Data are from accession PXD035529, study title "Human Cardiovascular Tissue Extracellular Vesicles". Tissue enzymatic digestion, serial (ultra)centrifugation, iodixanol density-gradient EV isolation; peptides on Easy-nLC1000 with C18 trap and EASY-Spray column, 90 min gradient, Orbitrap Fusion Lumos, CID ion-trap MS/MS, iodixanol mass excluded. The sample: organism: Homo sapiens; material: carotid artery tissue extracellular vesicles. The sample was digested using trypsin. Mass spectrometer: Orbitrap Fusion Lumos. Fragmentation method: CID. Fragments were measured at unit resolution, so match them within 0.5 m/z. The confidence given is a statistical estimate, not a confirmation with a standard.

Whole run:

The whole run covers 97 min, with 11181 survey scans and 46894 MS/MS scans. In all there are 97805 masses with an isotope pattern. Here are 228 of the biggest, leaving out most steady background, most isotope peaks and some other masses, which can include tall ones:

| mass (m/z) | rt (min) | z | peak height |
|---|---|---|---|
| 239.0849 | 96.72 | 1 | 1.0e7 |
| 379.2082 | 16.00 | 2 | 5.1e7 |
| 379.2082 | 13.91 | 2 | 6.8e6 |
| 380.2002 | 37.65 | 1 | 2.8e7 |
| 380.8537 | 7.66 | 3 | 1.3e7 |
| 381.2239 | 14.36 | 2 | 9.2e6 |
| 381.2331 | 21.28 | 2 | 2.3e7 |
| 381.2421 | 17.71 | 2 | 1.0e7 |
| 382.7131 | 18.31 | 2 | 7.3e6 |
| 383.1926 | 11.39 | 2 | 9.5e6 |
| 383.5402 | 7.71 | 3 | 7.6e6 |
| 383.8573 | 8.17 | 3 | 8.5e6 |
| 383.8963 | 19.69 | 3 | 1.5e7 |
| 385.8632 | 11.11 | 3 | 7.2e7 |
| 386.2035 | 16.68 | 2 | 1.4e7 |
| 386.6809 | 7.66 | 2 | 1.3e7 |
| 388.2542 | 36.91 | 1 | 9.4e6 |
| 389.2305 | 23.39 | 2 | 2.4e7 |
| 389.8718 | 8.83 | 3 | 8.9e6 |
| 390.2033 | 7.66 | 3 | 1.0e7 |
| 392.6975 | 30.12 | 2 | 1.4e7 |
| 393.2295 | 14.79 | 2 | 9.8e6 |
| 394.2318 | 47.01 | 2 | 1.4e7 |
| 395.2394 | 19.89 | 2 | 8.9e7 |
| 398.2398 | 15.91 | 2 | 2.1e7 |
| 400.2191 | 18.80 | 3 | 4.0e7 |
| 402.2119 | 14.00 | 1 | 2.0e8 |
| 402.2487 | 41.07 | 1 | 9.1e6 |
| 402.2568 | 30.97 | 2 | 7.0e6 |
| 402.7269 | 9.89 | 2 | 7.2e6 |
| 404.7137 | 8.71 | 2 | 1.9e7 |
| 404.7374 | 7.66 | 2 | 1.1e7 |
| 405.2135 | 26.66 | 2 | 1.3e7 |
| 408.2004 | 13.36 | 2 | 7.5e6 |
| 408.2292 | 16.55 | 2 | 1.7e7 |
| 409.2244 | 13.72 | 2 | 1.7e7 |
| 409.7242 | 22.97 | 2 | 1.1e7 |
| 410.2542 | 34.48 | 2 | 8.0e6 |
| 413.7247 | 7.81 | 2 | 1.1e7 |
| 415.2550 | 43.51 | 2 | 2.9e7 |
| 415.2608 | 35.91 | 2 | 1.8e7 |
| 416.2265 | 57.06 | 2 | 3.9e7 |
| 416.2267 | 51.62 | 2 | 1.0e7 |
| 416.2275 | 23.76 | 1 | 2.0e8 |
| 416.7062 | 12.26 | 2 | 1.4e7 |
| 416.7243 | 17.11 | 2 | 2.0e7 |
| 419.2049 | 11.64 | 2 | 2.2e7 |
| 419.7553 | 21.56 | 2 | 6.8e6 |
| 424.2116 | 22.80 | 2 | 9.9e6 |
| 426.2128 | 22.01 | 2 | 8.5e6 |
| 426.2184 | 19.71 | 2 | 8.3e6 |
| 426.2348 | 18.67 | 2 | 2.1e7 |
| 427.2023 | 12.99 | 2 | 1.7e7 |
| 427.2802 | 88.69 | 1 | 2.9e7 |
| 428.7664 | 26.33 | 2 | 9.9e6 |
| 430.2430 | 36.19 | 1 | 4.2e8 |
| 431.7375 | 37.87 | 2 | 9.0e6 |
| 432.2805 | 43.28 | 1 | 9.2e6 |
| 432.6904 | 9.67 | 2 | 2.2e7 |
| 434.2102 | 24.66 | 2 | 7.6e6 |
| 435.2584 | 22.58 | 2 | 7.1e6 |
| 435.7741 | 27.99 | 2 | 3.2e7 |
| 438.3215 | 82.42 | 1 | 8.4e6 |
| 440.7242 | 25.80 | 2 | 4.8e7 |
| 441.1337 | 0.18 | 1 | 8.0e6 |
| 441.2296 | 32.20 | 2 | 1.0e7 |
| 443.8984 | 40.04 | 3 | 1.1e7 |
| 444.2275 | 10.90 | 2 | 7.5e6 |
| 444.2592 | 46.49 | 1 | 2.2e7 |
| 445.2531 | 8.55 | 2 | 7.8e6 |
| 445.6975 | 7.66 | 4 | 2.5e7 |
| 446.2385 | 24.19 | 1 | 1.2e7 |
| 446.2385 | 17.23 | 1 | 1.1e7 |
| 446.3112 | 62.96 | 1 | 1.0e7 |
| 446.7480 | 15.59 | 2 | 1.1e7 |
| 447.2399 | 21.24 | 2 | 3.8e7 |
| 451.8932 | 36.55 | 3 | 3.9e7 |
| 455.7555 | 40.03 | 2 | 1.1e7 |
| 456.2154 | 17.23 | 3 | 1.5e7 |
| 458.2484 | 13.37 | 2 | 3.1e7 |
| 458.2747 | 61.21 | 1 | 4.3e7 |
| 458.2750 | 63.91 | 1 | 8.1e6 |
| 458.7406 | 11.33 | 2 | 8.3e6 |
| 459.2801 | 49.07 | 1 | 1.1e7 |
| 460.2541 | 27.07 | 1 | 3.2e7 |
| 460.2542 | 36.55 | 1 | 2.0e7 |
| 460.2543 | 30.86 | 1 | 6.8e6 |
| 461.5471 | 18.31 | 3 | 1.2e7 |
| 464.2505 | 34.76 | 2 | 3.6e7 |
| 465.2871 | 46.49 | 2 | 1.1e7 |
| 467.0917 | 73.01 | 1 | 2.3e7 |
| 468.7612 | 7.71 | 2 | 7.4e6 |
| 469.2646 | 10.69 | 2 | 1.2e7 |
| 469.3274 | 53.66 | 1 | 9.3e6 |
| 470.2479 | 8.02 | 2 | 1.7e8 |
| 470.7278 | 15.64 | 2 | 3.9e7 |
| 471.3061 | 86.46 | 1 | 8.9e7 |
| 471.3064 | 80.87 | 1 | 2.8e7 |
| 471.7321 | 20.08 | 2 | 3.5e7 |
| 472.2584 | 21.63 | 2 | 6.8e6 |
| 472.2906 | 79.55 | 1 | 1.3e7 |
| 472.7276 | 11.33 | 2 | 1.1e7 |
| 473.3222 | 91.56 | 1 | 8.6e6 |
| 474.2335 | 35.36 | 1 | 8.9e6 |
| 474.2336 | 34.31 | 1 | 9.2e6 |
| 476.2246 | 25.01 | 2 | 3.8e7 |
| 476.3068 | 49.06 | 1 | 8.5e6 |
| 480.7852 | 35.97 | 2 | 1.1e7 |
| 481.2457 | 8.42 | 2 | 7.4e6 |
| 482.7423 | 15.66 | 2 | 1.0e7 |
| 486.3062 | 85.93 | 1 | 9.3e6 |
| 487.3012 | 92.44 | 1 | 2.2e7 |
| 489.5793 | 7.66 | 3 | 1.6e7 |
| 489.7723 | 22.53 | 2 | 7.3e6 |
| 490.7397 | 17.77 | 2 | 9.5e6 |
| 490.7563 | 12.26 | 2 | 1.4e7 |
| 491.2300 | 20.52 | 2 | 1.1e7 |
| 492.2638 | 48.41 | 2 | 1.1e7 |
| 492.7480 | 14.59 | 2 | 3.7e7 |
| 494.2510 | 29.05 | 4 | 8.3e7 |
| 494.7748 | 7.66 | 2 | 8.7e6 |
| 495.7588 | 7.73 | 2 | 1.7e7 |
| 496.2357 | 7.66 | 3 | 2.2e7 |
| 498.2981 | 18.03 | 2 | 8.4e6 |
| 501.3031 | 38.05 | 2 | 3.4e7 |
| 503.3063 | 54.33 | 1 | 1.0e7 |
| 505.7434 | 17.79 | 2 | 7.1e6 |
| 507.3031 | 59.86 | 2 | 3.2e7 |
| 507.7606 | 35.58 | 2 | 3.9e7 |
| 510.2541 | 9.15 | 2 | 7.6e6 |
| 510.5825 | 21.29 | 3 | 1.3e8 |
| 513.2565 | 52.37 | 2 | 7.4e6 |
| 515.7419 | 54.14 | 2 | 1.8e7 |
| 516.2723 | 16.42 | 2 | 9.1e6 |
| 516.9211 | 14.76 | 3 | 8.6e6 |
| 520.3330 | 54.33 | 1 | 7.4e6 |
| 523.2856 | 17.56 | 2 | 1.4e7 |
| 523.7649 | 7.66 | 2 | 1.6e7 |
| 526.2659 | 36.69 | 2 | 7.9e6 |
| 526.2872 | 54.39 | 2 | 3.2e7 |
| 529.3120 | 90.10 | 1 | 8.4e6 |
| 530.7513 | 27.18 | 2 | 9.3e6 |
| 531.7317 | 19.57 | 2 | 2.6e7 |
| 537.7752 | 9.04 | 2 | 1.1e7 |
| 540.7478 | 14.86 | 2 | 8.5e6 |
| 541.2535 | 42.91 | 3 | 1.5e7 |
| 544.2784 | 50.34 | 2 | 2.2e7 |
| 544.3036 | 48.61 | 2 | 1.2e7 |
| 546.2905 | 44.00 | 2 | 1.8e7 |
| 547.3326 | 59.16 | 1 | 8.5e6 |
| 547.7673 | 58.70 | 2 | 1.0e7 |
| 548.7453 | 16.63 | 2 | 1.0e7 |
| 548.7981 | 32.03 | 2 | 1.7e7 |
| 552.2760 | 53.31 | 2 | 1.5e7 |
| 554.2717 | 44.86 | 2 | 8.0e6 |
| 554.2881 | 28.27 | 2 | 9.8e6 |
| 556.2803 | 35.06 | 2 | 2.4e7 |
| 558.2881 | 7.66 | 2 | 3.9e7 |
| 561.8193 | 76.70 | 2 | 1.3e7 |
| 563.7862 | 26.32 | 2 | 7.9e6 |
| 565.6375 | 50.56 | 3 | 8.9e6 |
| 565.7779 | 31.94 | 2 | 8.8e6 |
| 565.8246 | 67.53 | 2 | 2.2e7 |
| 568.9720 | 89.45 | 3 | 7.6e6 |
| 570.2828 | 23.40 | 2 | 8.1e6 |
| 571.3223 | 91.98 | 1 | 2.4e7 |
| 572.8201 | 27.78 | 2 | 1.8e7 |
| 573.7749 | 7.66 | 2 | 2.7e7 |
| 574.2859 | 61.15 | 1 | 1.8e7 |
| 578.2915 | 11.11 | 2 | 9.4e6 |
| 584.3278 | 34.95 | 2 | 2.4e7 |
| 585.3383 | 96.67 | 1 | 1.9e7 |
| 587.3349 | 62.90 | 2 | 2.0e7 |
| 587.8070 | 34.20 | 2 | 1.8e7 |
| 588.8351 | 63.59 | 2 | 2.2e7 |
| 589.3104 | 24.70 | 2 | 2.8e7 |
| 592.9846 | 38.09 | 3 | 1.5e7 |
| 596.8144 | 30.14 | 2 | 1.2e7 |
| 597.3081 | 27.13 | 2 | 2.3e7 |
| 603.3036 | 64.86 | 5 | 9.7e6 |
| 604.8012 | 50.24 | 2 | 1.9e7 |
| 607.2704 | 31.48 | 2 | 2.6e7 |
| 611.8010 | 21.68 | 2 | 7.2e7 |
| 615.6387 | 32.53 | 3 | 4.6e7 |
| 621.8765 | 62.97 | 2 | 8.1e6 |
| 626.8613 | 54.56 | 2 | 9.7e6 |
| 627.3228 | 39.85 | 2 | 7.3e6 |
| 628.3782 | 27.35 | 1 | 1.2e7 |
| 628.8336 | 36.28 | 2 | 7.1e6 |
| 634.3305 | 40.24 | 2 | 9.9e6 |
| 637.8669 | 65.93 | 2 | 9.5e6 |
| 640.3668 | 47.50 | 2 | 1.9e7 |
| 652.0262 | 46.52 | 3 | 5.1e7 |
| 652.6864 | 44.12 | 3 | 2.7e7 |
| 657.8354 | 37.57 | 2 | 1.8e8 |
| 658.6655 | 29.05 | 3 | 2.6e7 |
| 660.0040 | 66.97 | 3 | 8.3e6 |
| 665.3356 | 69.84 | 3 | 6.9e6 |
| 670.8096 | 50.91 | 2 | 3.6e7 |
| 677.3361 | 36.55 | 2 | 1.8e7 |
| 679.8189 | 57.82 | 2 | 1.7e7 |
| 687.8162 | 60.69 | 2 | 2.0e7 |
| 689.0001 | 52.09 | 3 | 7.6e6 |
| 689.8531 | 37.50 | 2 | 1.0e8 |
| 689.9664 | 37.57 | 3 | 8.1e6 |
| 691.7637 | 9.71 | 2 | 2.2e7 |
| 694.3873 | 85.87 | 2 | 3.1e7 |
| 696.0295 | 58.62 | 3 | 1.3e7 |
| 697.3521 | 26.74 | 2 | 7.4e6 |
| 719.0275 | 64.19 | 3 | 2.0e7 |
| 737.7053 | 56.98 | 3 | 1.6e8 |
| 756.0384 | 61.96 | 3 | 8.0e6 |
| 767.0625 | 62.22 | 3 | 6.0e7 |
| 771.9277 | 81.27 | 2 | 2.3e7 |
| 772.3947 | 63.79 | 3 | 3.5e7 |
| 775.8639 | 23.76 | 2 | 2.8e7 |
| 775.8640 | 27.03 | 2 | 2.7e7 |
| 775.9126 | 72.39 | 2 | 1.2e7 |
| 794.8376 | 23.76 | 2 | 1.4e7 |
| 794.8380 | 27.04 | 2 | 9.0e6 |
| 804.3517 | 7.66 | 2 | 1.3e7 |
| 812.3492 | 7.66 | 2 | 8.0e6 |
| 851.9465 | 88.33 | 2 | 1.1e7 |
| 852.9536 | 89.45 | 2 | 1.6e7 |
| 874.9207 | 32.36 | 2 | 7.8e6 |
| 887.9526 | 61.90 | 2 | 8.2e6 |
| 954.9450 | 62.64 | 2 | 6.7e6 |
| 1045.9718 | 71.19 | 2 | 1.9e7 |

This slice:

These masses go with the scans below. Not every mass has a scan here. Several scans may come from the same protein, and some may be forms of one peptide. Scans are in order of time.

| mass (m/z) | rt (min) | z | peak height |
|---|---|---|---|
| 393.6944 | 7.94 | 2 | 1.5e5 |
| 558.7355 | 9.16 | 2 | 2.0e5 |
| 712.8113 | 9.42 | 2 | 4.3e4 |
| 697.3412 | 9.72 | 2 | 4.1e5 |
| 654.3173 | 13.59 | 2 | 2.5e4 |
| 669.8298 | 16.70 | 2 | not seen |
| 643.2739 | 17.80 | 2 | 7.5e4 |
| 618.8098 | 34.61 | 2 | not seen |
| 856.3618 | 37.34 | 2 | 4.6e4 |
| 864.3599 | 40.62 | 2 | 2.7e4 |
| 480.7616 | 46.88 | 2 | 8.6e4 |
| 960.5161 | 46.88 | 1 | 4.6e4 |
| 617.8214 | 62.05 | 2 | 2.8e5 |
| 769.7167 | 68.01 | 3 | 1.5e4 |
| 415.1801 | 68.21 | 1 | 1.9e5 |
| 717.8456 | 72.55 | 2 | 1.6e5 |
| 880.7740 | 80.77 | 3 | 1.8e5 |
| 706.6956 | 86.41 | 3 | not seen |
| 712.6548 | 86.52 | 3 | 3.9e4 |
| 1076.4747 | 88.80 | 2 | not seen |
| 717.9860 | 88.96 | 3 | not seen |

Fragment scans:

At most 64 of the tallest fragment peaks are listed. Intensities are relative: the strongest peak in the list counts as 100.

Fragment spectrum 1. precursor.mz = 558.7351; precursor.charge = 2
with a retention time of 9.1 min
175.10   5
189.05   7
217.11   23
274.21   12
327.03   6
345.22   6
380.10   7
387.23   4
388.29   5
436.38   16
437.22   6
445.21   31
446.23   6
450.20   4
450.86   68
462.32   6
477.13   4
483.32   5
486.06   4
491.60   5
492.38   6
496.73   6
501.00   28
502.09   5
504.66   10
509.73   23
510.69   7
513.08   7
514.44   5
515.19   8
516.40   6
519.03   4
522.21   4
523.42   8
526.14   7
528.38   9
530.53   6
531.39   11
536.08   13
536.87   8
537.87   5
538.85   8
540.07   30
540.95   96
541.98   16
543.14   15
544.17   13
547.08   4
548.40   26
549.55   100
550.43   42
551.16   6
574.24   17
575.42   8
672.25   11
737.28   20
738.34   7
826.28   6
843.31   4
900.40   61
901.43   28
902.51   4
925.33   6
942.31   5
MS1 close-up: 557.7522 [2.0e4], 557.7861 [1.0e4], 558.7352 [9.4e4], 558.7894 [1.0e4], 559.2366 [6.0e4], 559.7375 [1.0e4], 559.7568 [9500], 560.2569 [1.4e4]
Top hit: SEYM[Dioxidation]EGNVR
Assignment confidence: fairly confident
Fragment annotation: 549.55 -> precursor-H2O++ | 450.86 -> y7++ | 900.40 -> y7 | 445.21 -> y4 | 901.43 -> y7 13C | 217.11 -> b2 | 737.28 -> y6 | 574.24 -> y5 | 274.21 -> y2 | 672.25 -> b5 | 575.42 -> y5 13C | 738.34 -> y6 13C | 189.05 -> a2 | 380.10 -> b3 | 925.33 -> b8-NH3 | 826.28 -> b7-NH3 | 446.23 -> y4 13C | 175.10 -> y1 | 388.29 -> y3 | 942.31 -> b8 | 843.31 -> b7

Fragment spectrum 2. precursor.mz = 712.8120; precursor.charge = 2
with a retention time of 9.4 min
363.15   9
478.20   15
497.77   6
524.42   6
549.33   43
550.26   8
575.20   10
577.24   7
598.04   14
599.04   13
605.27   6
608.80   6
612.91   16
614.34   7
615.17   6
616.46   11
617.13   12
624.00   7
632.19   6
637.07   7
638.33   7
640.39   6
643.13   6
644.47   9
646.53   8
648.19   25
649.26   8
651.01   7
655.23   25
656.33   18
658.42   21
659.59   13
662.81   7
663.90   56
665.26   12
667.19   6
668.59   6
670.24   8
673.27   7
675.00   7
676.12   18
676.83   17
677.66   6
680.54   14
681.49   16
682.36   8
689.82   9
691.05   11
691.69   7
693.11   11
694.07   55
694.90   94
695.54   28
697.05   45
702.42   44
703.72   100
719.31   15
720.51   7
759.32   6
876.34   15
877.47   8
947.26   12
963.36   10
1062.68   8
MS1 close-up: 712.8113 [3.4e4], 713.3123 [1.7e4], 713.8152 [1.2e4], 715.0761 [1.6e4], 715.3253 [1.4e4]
Top hit: AESSSDEAVADTSR
Assignment confidence: confident
Fragment annotation: 703.72 -> precursor-H2O++ | 549.33 -> y5 | 648.19 -> y6 | 612.91 -> y12++ | 876.34 -> b9 | 478.20 -> y4 | 719.31 -> y7 | 947.26 -> b10 | 963.36 -> y9 | 363.15 -> y3 | 649.26 -> y6 13C | 550.26 -> y5 13C | 877.47 -> b9 13C | 577.24 -> b6 | 759.32 -> b8-H2O

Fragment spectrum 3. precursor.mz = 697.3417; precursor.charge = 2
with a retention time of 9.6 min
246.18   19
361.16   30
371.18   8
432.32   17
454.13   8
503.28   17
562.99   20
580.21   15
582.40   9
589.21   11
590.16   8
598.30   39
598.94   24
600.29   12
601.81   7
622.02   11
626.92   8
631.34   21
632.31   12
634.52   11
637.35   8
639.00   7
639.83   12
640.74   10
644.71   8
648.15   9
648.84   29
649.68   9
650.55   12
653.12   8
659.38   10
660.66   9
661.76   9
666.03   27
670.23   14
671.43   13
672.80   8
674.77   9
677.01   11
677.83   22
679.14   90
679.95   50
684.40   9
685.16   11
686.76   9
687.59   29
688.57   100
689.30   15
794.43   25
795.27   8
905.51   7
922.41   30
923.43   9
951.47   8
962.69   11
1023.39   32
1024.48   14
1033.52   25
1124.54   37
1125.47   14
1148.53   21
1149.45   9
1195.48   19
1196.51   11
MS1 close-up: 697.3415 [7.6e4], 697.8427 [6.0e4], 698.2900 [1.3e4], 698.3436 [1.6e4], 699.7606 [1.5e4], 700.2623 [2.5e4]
Top hit: VVATTQM[Dioxidation]QAADAR
Assignment confidence: fairly confident
Fragment annotation: 688.57 -> precursor-H2O++ | 598.30 -> y11++ | 1124.54 -> y10 | 1023.39 -> y9 | 922.41 -> y8 | 361.16 -> y3 | 794.43 -> y7 | 1033.52 -> b10 | 631.34 -> y6 | 1148.53 -> b11 | 562.99 -> y10++ | 1195.48 -> y11 | 246.18 -> y2 | 503.28 -> y5 | 432.32 -> y4 | 1125.47 -> y10 13C | 1024.48 -> y9 13C | 600.29 -> b6 | 632.31 -> y6 13C | 1196.51 -> y11 13C | 923.43 -> y8 13C | 1149.45 -> b11 13C | 582.40 -> b6-H2O | 371.18 -> b4 | 795.27 -> y7 13C | 639.00 -> y12-H2O++ | 905.51 -> y8-NH3

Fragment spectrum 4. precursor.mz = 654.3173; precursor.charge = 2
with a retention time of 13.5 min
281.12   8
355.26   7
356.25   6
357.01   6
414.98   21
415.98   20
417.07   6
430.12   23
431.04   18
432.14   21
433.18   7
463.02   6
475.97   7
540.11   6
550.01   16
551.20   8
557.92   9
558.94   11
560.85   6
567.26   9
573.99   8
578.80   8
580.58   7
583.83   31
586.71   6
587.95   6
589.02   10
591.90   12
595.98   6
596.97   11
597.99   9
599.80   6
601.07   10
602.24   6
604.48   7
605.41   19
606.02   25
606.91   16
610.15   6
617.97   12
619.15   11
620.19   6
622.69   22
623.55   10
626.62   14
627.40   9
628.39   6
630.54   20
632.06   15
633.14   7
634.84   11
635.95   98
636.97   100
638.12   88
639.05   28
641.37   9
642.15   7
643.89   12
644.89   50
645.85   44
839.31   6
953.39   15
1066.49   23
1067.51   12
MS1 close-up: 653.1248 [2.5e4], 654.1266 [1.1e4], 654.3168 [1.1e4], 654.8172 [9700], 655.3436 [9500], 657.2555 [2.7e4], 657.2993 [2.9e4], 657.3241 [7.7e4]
Top hit: no confident match

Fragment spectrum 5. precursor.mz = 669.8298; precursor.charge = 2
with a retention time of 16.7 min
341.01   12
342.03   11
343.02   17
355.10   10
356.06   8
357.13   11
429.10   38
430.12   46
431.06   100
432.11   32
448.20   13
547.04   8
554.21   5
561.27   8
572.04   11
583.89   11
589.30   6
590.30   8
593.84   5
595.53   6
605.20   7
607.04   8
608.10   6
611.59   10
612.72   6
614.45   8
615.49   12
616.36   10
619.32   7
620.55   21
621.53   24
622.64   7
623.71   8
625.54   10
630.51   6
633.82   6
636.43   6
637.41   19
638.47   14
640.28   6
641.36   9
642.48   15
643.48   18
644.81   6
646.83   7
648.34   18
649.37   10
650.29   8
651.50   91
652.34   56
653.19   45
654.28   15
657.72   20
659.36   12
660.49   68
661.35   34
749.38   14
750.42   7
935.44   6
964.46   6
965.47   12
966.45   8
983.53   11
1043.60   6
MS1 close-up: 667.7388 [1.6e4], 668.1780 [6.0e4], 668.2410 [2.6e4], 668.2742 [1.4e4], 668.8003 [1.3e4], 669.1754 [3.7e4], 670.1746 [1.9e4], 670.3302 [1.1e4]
Top hit: TASGSSVTSLDGTR
Assignment confidence: confident
Fragment annotation: 660.49 -> precursor-H2O++ | 648.34 -> y6 | 749.38 -> y7 | 448.20 -> y4 | 583.89 -> y12++ | 590.30 -> b7 | 561.27 -> y5 | 619.32 -> y13++ | 935.44 -> y9

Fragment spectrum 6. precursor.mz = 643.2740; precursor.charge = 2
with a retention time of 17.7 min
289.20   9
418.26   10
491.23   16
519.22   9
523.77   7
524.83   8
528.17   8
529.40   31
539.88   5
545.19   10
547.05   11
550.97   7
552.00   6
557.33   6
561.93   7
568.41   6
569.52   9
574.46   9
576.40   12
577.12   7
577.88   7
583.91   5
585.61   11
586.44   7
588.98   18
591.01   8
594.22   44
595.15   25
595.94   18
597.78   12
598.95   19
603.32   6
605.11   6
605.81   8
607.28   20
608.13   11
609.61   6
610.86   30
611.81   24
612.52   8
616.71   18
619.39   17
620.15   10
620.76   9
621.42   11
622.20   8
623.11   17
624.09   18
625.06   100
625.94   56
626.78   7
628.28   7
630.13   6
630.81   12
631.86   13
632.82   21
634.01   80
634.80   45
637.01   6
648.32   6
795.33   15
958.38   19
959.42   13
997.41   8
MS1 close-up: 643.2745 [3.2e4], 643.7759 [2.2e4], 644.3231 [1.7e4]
Top hit: LDVM[Dioxidation]M[Oxidation]ETENR
Assignment confidence: fairly confident
Fragment annotation: 634.01 -> precursor-H2O++ | 529.40 -> y8++ | 958.38 -> y7 | 491.23 -> b4 | 795.33 -> y6 | 959.42 -> y7 13C | 418.26 -> y3 | 289.20 -> y2 | 519.22 -> y4 | 997.41 -> b8 | 648.32 -> y5

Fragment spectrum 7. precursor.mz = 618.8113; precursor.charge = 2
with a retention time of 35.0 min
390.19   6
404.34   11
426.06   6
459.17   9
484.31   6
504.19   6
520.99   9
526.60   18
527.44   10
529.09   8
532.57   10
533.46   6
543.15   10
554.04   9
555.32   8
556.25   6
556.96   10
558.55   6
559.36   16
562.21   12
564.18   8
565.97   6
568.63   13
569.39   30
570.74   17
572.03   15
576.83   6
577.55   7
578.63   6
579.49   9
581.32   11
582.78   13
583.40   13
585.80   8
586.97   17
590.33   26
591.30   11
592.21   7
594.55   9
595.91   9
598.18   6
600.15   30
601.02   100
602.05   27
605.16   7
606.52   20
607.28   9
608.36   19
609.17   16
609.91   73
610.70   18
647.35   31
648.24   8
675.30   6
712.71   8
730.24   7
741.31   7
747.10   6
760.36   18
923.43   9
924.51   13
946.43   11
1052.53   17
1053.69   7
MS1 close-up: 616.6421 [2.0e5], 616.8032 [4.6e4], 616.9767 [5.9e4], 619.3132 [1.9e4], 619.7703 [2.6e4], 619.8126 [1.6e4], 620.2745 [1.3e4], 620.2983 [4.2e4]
Top hit: AIEM[Dioxidation]LGGELGSK
Assignment confidence: fairly confident
Fragment annotation: 609.91 -> precursor-H2O++ | 647.35 -> y7 | 590.33 -> b5 or y6 | 760.36 -> y8 | 1052.53 -> y10 | 583.40 -> y11++ | 404.34 -> y4 | 946.43 -> b9 | 923.43 -> y9 | 459.17 -> b4-H2O | 648.24 -> y7 13C | 1053.69 -> y10 13C

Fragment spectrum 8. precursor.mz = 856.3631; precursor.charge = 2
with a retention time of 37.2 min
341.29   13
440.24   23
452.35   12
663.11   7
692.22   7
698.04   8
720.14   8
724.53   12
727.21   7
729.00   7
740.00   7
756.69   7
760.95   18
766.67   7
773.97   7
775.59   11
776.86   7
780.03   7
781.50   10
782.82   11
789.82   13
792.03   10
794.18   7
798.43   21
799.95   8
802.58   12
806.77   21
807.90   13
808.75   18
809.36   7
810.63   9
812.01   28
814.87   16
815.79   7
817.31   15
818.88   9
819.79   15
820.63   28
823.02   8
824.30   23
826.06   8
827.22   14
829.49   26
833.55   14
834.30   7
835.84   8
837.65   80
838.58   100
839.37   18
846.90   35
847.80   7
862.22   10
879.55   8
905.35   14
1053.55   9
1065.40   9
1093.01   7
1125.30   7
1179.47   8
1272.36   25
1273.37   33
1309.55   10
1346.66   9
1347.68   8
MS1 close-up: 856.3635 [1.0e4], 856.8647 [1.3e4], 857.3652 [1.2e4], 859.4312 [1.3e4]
Top hit: NILVSDMEM[Dioxidation]NEQQE
Assignment confidence: doubtful
Alternatives: NILVSDM[Dioxidation]EMNEQQE (doubtful)
The peaks do not settle the modification site.
Fragment annotation for the first candidate: 846.90 -> precursor-H2O++ | 1272.36 -> y10 | 440.24 -> b4 | 341.29 -> b3 | 1065.40 -> b9 | 1179.47 -> b10

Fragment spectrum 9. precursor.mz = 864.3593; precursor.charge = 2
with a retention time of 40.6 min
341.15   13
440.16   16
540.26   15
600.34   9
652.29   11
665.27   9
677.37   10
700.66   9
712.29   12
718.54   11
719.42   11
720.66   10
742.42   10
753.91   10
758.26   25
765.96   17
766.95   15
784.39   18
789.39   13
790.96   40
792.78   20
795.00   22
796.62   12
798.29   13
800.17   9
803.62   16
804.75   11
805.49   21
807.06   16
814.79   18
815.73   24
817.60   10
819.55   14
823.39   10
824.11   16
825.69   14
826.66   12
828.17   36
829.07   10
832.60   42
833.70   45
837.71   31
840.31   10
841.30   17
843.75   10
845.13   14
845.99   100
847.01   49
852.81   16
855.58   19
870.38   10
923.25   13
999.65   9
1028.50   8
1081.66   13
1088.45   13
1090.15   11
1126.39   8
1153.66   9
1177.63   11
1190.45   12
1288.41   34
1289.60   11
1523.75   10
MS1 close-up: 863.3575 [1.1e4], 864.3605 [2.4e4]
Top hit: NILVSDM[Oxidation]EM[Dioxidation]NEQQE
Assignment confidence: doubtful
Fragment annotation: 1288.41 -> y10 | 855.58 -> precursor-H2O++ | 440.16 -> b4 | 789.39 -> b7 | 341.15 -> b3 | 1289.60 -> y10 13C | 1177.63 -> b10-H2O

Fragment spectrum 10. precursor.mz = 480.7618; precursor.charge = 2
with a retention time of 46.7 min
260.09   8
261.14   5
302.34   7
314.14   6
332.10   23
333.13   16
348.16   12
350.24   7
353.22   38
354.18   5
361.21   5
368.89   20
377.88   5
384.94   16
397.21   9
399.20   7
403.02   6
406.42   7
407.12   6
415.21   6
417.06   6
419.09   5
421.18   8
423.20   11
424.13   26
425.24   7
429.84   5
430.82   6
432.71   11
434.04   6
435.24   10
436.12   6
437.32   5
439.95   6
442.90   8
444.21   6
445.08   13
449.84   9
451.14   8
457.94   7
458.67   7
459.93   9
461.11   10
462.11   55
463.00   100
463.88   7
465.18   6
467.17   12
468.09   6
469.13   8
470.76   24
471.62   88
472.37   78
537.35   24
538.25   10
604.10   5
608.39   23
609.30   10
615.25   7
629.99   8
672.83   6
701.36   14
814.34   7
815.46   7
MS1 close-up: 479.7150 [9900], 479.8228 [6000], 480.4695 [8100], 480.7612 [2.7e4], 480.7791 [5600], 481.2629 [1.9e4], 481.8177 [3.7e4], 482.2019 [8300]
Top hit: [Gln->pyro-Glu]-QIQANYLK
Assignment confidence: confident
Fragment annotation: 471.62 -> precursor-H2O++ | 353.22 -> b3 | 424.13 -> b4 | 537.35 -> y4 | 608.39 -> y5 | 368.89 -> y6++ | 701.36 -> b6 | 423.20 -> y3 | 609.30 -> y5 13C | 814.34 -> b7 | 407.12 -> b4-NH3 | 354.18 -> b3 13C

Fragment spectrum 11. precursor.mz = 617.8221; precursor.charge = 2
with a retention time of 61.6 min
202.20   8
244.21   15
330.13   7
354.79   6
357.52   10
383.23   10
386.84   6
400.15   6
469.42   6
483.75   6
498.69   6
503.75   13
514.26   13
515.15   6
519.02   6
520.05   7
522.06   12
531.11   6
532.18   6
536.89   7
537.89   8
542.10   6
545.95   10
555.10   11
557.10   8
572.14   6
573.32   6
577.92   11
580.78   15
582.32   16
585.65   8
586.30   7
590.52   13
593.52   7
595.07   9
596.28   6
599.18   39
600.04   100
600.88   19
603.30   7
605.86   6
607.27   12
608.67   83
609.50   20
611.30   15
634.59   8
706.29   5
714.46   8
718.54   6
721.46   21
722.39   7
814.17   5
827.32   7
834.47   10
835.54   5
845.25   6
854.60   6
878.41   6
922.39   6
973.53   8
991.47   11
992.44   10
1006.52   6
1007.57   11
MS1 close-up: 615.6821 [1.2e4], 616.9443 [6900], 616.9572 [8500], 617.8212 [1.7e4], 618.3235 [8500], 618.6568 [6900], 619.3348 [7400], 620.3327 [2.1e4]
Top hit: DLTALSNM[Dioxidation]LPK
Assignment confidence: fairly confident
Fragment annotation: 608.67 -> precursor-H2O++ | 721.46 -> y6 | 244.21 -> y2 | 514.26 -> b5 | 503.75 -> y9++ | 991.47 -> b9 | 834.47 -> y7 | 383.23 -> b4-H2O | 973.53 -> b9-H2O | 330.13 -> b3 | 722.39 -> y6 13C | 1006.52 -> y9 | 878.41 -> b8 | 573.32 -> a6 | 515.15 -> b5 13C | 835.54 -> y7 13C

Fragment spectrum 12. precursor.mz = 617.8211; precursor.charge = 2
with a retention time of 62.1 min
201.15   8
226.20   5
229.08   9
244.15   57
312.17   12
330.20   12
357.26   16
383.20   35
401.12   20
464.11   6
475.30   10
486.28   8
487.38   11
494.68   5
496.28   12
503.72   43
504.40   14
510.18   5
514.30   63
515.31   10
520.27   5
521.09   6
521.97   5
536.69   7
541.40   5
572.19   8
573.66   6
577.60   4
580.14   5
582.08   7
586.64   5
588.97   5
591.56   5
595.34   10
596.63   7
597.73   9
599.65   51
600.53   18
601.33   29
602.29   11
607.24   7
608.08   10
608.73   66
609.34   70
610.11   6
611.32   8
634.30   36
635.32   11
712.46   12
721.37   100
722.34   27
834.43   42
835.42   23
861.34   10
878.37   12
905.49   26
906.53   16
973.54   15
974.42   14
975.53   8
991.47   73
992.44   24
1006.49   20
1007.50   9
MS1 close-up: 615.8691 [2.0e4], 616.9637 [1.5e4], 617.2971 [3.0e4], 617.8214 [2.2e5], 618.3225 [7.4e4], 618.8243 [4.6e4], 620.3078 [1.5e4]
Same precursor as scan 11. Recurring here: scan 11's b5, b8, b9, y2, y6, y7, y9 and y9++.
Top hit: DLTALSNM[Dioxidation]LPK
Assignment confidence: fairly confident
Fragment annotation: 721.37 -> y6 | 991.47 -> b9 | 608.73 -> precursor-H2O++ | 514.30 -> b5 | 244.15 -> y2 | 503.72 -> y9++ | 834.43 -> y7 | 634.30 -> y5 | 383.20 -> b4-H2O | 601.33 -> b6 | 722.34 -> y6 13C | 905.49 -> y8 | 992.44 -> b9 13C | 835.42 -> y7 13C | 401.12 -> b4 | 1006.49 -> y9 | 906.53 -> y8 13C | 357.26 -> y3 | 973.54 -> b9-H2O | 330.20 -> b3 | 312.17 -> b3-H2O | 496.28 -> b5-H2O | 878.37 -> b8 | 602.29 -> b6 13C | 635.32 -> y5 13C | 861.34 -> b8-NH3 | 515.31 -> b5 13C | 229.08 -> b2 | 1007.50 -> y9 13C | 201.15 -> a2 | 486.28 -> a5 | 520.27 -> y4 | 226.20 -> y2-H2O

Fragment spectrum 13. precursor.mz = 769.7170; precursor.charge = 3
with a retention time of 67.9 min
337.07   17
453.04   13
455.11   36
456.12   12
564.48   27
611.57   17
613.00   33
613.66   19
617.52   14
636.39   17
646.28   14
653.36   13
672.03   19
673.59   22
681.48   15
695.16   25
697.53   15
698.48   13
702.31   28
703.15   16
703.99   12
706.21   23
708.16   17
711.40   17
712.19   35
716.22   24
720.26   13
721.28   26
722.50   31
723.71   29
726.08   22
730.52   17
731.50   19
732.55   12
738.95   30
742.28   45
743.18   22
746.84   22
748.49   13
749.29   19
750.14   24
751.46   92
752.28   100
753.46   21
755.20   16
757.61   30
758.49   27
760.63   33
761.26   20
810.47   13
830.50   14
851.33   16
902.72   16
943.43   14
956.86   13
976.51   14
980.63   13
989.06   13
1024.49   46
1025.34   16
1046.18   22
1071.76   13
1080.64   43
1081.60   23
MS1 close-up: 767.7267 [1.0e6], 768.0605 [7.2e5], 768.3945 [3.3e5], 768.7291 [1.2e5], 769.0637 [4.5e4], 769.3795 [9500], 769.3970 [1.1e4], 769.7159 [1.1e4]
Top hit: unassigned

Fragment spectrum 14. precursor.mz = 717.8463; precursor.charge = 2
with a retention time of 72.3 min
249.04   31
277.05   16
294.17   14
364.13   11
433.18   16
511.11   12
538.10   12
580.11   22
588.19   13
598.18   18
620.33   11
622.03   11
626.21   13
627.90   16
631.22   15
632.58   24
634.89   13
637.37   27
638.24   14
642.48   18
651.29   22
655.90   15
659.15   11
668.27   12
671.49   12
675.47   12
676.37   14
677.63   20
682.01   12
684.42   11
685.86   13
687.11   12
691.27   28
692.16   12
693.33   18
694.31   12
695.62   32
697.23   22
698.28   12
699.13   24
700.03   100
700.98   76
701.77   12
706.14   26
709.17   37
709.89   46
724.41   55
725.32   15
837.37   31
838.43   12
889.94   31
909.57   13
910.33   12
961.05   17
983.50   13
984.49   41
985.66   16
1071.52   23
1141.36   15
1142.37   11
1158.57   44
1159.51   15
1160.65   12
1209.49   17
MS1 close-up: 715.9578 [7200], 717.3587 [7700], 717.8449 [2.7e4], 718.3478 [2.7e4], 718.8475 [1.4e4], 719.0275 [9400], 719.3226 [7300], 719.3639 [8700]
Top hit: M[Dioxidation]LSSFLSEDVFK
Assignment confidence: fairly confident
Fragment annotation: 724.41 -> y6 | 1158.57 -> y10 | 984.49 -> y8 | 709.17 -> precursor-H2O++ | 837.37 -> y7 | 249.04 -> a2 | 637.37 -> y5 | 1071.52 -> y9 | 580.11 -> b5-H2O or y10++ | 598.18 -> b5 | 693.33 -> b6-H2O | 985.66 -> y8 13C | 433.18 -> b4-H2O | 277.05 -> b2 | 1141.36 -> b10 | 725.32 -> y6 13C | 1159.51 -> y10 13C | 638.24 -> y5 13C | 294.17 -> y2 | 838.43 -> y7 13C | 364.13 -> b3 | 1142.37 -> b10 13C | 620.33 -> y5-NH3

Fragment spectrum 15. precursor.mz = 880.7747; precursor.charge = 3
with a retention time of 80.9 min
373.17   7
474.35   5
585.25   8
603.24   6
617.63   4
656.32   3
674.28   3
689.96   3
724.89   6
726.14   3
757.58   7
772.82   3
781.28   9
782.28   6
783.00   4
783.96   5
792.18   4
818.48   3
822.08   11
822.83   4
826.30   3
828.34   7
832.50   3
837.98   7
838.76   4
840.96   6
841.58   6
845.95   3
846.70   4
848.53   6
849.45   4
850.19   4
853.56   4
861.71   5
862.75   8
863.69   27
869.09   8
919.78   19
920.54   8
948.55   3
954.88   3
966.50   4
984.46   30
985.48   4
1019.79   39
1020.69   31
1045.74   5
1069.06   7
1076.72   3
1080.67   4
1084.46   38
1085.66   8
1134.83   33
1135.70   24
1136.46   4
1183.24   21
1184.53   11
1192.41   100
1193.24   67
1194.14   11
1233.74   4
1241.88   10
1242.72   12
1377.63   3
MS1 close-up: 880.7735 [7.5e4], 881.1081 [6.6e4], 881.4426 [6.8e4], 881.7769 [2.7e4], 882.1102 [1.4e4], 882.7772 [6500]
Top hit: TGVDTEAEYIIVDLDKPAETTGFR
Assignment confidence: confident
Fragment annotation: 1192.41 -> b11 or y21++ | 1019.79 -> y18++ | 1084.46 -> y19++ | 1134.83 -> y20++ | 984.46 -> y17++ | 1183.24 -> y21-H2O++ | 919.78 -> y16++ | 822.08 -> y22-H2O+++ | 1241.88 -> y22++ | 781.28 -> y7 | 585.25 -> b6-H2O | 837.98 -> y15++ | 373.17 -> b4 | 603.24 -> b6 | 724.89 -> y13++ | 1233.74 -> b23++ | 674.28 -> b7

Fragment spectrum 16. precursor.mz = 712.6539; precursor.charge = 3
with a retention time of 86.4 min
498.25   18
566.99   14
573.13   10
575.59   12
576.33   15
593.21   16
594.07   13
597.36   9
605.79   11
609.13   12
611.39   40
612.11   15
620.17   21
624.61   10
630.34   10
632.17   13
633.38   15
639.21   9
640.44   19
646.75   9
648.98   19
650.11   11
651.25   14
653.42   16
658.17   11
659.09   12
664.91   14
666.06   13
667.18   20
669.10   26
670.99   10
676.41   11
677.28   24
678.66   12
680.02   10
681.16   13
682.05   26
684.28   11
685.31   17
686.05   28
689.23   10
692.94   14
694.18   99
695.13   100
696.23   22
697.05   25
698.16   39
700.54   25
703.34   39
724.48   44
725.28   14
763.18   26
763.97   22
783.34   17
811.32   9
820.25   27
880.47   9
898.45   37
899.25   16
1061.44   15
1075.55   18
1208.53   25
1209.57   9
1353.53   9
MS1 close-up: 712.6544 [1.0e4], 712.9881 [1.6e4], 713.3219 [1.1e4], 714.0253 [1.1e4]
Top hit: GPDDILLGM[Oxidation]FYDTDDASFK
Assignment confidence: confident
Fragment annotation: 724.48 -> b7 | 611.39 -> b6 | 898.45 -> y8 | 1208.53 -> y10 | 677.28 -> b12++ | 498.25 -> b5 | 1075.55 -> b10 | 783.34 -> y7 | 1061.44 -> y9 | 1209.57 -> y10 13C

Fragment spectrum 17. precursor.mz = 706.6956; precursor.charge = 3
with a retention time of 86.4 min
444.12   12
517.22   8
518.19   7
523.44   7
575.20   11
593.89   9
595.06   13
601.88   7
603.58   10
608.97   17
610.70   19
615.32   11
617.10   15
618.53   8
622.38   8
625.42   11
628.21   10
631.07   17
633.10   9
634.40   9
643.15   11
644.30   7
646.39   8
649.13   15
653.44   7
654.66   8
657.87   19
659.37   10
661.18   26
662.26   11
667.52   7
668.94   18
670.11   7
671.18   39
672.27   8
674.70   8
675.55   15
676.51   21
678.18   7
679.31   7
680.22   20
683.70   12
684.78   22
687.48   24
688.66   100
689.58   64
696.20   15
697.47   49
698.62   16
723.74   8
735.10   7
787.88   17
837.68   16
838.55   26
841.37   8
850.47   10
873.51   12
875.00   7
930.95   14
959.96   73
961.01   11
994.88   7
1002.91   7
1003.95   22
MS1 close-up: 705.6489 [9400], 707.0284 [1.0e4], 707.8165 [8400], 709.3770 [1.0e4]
Top hit: ISGW[Oxidation]TQALPDM[Oxidation]VVSHLFGK
Assignment confidence: doubtful
Alternatives: ISGWTQALP[Oxidation]DM[Oxidation]VVSHLFGK (doubtful)
The peaks do not settle the modification site.
Fragment annotation for the first candidate: 688.66 -> y6 | 959.96 -> y17++ | 671.18 -> y12-H2O++ | 680.22 -> y12++ | 617.10 -> b11++ | 575.20 -> y10++

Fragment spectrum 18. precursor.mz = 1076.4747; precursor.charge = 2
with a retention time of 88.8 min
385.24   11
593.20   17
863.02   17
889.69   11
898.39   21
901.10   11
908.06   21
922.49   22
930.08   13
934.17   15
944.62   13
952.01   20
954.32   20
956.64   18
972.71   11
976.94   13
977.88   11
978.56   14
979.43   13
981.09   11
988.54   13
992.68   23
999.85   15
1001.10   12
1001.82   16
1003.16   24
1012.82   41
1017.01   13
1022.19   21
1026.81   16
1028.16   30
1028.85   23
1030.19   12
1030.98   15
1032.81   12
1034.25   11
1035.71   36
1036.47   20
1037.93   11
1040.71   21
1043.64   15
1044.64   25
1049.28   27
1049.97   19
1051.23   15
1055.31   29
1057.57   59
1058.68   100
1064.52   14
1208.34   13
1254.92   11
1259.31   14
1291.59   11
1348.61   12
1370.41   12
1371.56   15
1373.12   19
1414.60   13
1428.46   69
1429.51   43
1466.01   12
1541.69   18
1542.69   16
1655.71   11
Top hit: GPDDILLGM[Dioxidation]FYDTDDASFK
Assignment confidence: tentative
Fragment annotation: 1428.46 -> y12 | 1429.51 -> y12 13C | 898.39 -> y8 | 1541.69 -> y13 | 593.20 -> b6-H2O | 1542.69 -> y13 13C | 1371.56 -> y11 | 1208.34 -> y10 | 944.62 -> b9 | 385.24 -> b4

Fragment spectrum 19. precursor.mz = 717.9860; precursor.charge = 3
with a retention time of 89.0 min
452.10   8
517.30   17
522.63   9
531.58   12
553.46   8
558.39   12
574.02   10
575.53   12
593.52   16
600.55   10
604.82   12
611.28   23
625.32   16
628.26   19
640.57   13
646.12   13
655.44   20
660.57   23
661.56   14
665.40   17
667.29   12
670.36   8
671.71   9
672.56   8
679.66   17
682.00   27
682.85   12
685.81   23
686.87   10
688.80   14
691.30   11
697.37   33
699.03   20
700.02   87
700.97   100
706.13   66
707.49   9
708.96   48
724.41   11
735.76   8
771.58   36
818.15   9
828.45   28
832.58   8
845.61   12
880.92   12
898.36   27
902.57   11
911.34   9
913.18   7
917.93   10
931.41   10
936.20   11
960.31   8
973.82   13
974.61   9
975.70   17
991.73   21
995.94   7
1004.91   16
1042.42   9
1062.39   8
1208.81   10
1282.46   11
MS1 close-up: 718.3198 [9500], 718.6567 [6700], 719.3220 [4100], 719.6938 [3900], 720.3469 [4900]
Top hit: GPDDILLGM[Dioxidation]FYDTDDASFK
Assignment confidence: tentative
Fragment annotation: 771.58 -> y13++ | 898.36 -> y8 | 611.28 -> b6 | 604.82 -> y10++ | 531.58 -> y9++ | 724.41 -> b7 | 735.76 -> b13++ | 452.10 -> y4

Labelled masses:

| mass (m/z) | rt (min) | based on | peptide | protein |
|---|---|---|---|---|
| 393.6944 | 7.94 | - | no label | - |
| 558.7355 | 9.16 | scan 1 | SEYM[Dioxidation]EGNVR | ANPEP |
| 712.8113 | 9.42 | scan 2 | AESSSDEAVADTSR | LAMA4 |
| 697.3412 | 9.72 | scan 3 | VVATTQM[Dioxidation]QAADAR | ANPEP |
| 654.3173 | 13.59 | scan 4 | no label | - |
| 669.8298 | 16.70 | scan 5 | TASGSSVTSLDGTR | NDRG1 |
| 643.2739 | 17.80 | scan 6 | LDVM[Dioxidation]M[Oxidation]ETENR | GAA |
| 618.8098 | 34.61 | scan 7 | AIEM[Dioxidation]LGGELGSK | FH |
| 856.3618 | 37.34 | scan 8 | NILVSDMEM[Dioxidation]NEQQE (only a guess) | MRC2, if the peptide is right |
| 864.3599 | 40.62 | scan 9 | NILVSDM[Oxidation]EM[Dioxidation]NEQQE (only a guess) | MRC2, if the peptide is right |
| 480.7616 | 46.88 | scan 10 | [Gln->pyro-Glu]-QIQANYLK | Phage major tail protein, TP901-1 family (A0A4U9RSA4) |
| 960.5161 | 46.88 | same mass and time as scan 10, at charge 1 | [Gln->pyro-Glu]-QIQANYLK | Phage major tail protein, TP901-1 family (A0A4U9RSA4) |
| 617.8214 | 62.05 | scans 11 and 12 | DLTALSNM[Dioxidation]LPK | ANPEP |
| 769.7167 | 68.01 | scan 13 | no label | - |
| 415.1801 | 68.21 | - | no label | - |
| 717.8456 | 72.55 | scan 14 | M[Dioxidation]LSSFLSEDVFK | ANPEP |
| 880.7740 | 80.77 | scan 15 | TGVDTEAEYIIVDLDKPAETTGFR | Phage major tail protein, TP901-1 family (A0A4U9RSA4) |
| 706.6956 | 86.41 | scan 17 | ISGW[Oxidation]TQALPDM[Oxidation]VVSHLFGK (only a guess) | NDRG1, if the peptide is right |
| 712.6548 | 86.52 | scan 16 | GPDDILLGM[Oxidation]FYDTDDASFK | CD302 (or a close relative) |
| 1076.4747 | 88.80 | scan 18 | GPDDILLGM[Dioxidation]FYDTDDASFK (only a guess) | CD302 (or a close relative), if the peptide is right |
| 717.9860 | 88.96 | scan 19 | GPDDILLGM[Dioxidation]FYDTDDASFK (only a guess) | CD302 (or a close relative), if the peptide is right |

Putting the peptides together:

- Scans 1, 3, 11, 12 and 14: 4 peptides of Aminopeptidase N (ANPEP, P15144). These scans cover residues 196-204, 206-218, 242-252 and 486-497 of its 967 residues.
- Scans 10 and 15: 2 peptides of Phage major tail protein, TP901-1 family (NCTC503_02179, A0A4U9RSA4, Hathewaya histolytica). These scans cover residues 7-14 and 84-107 of its 159 residues.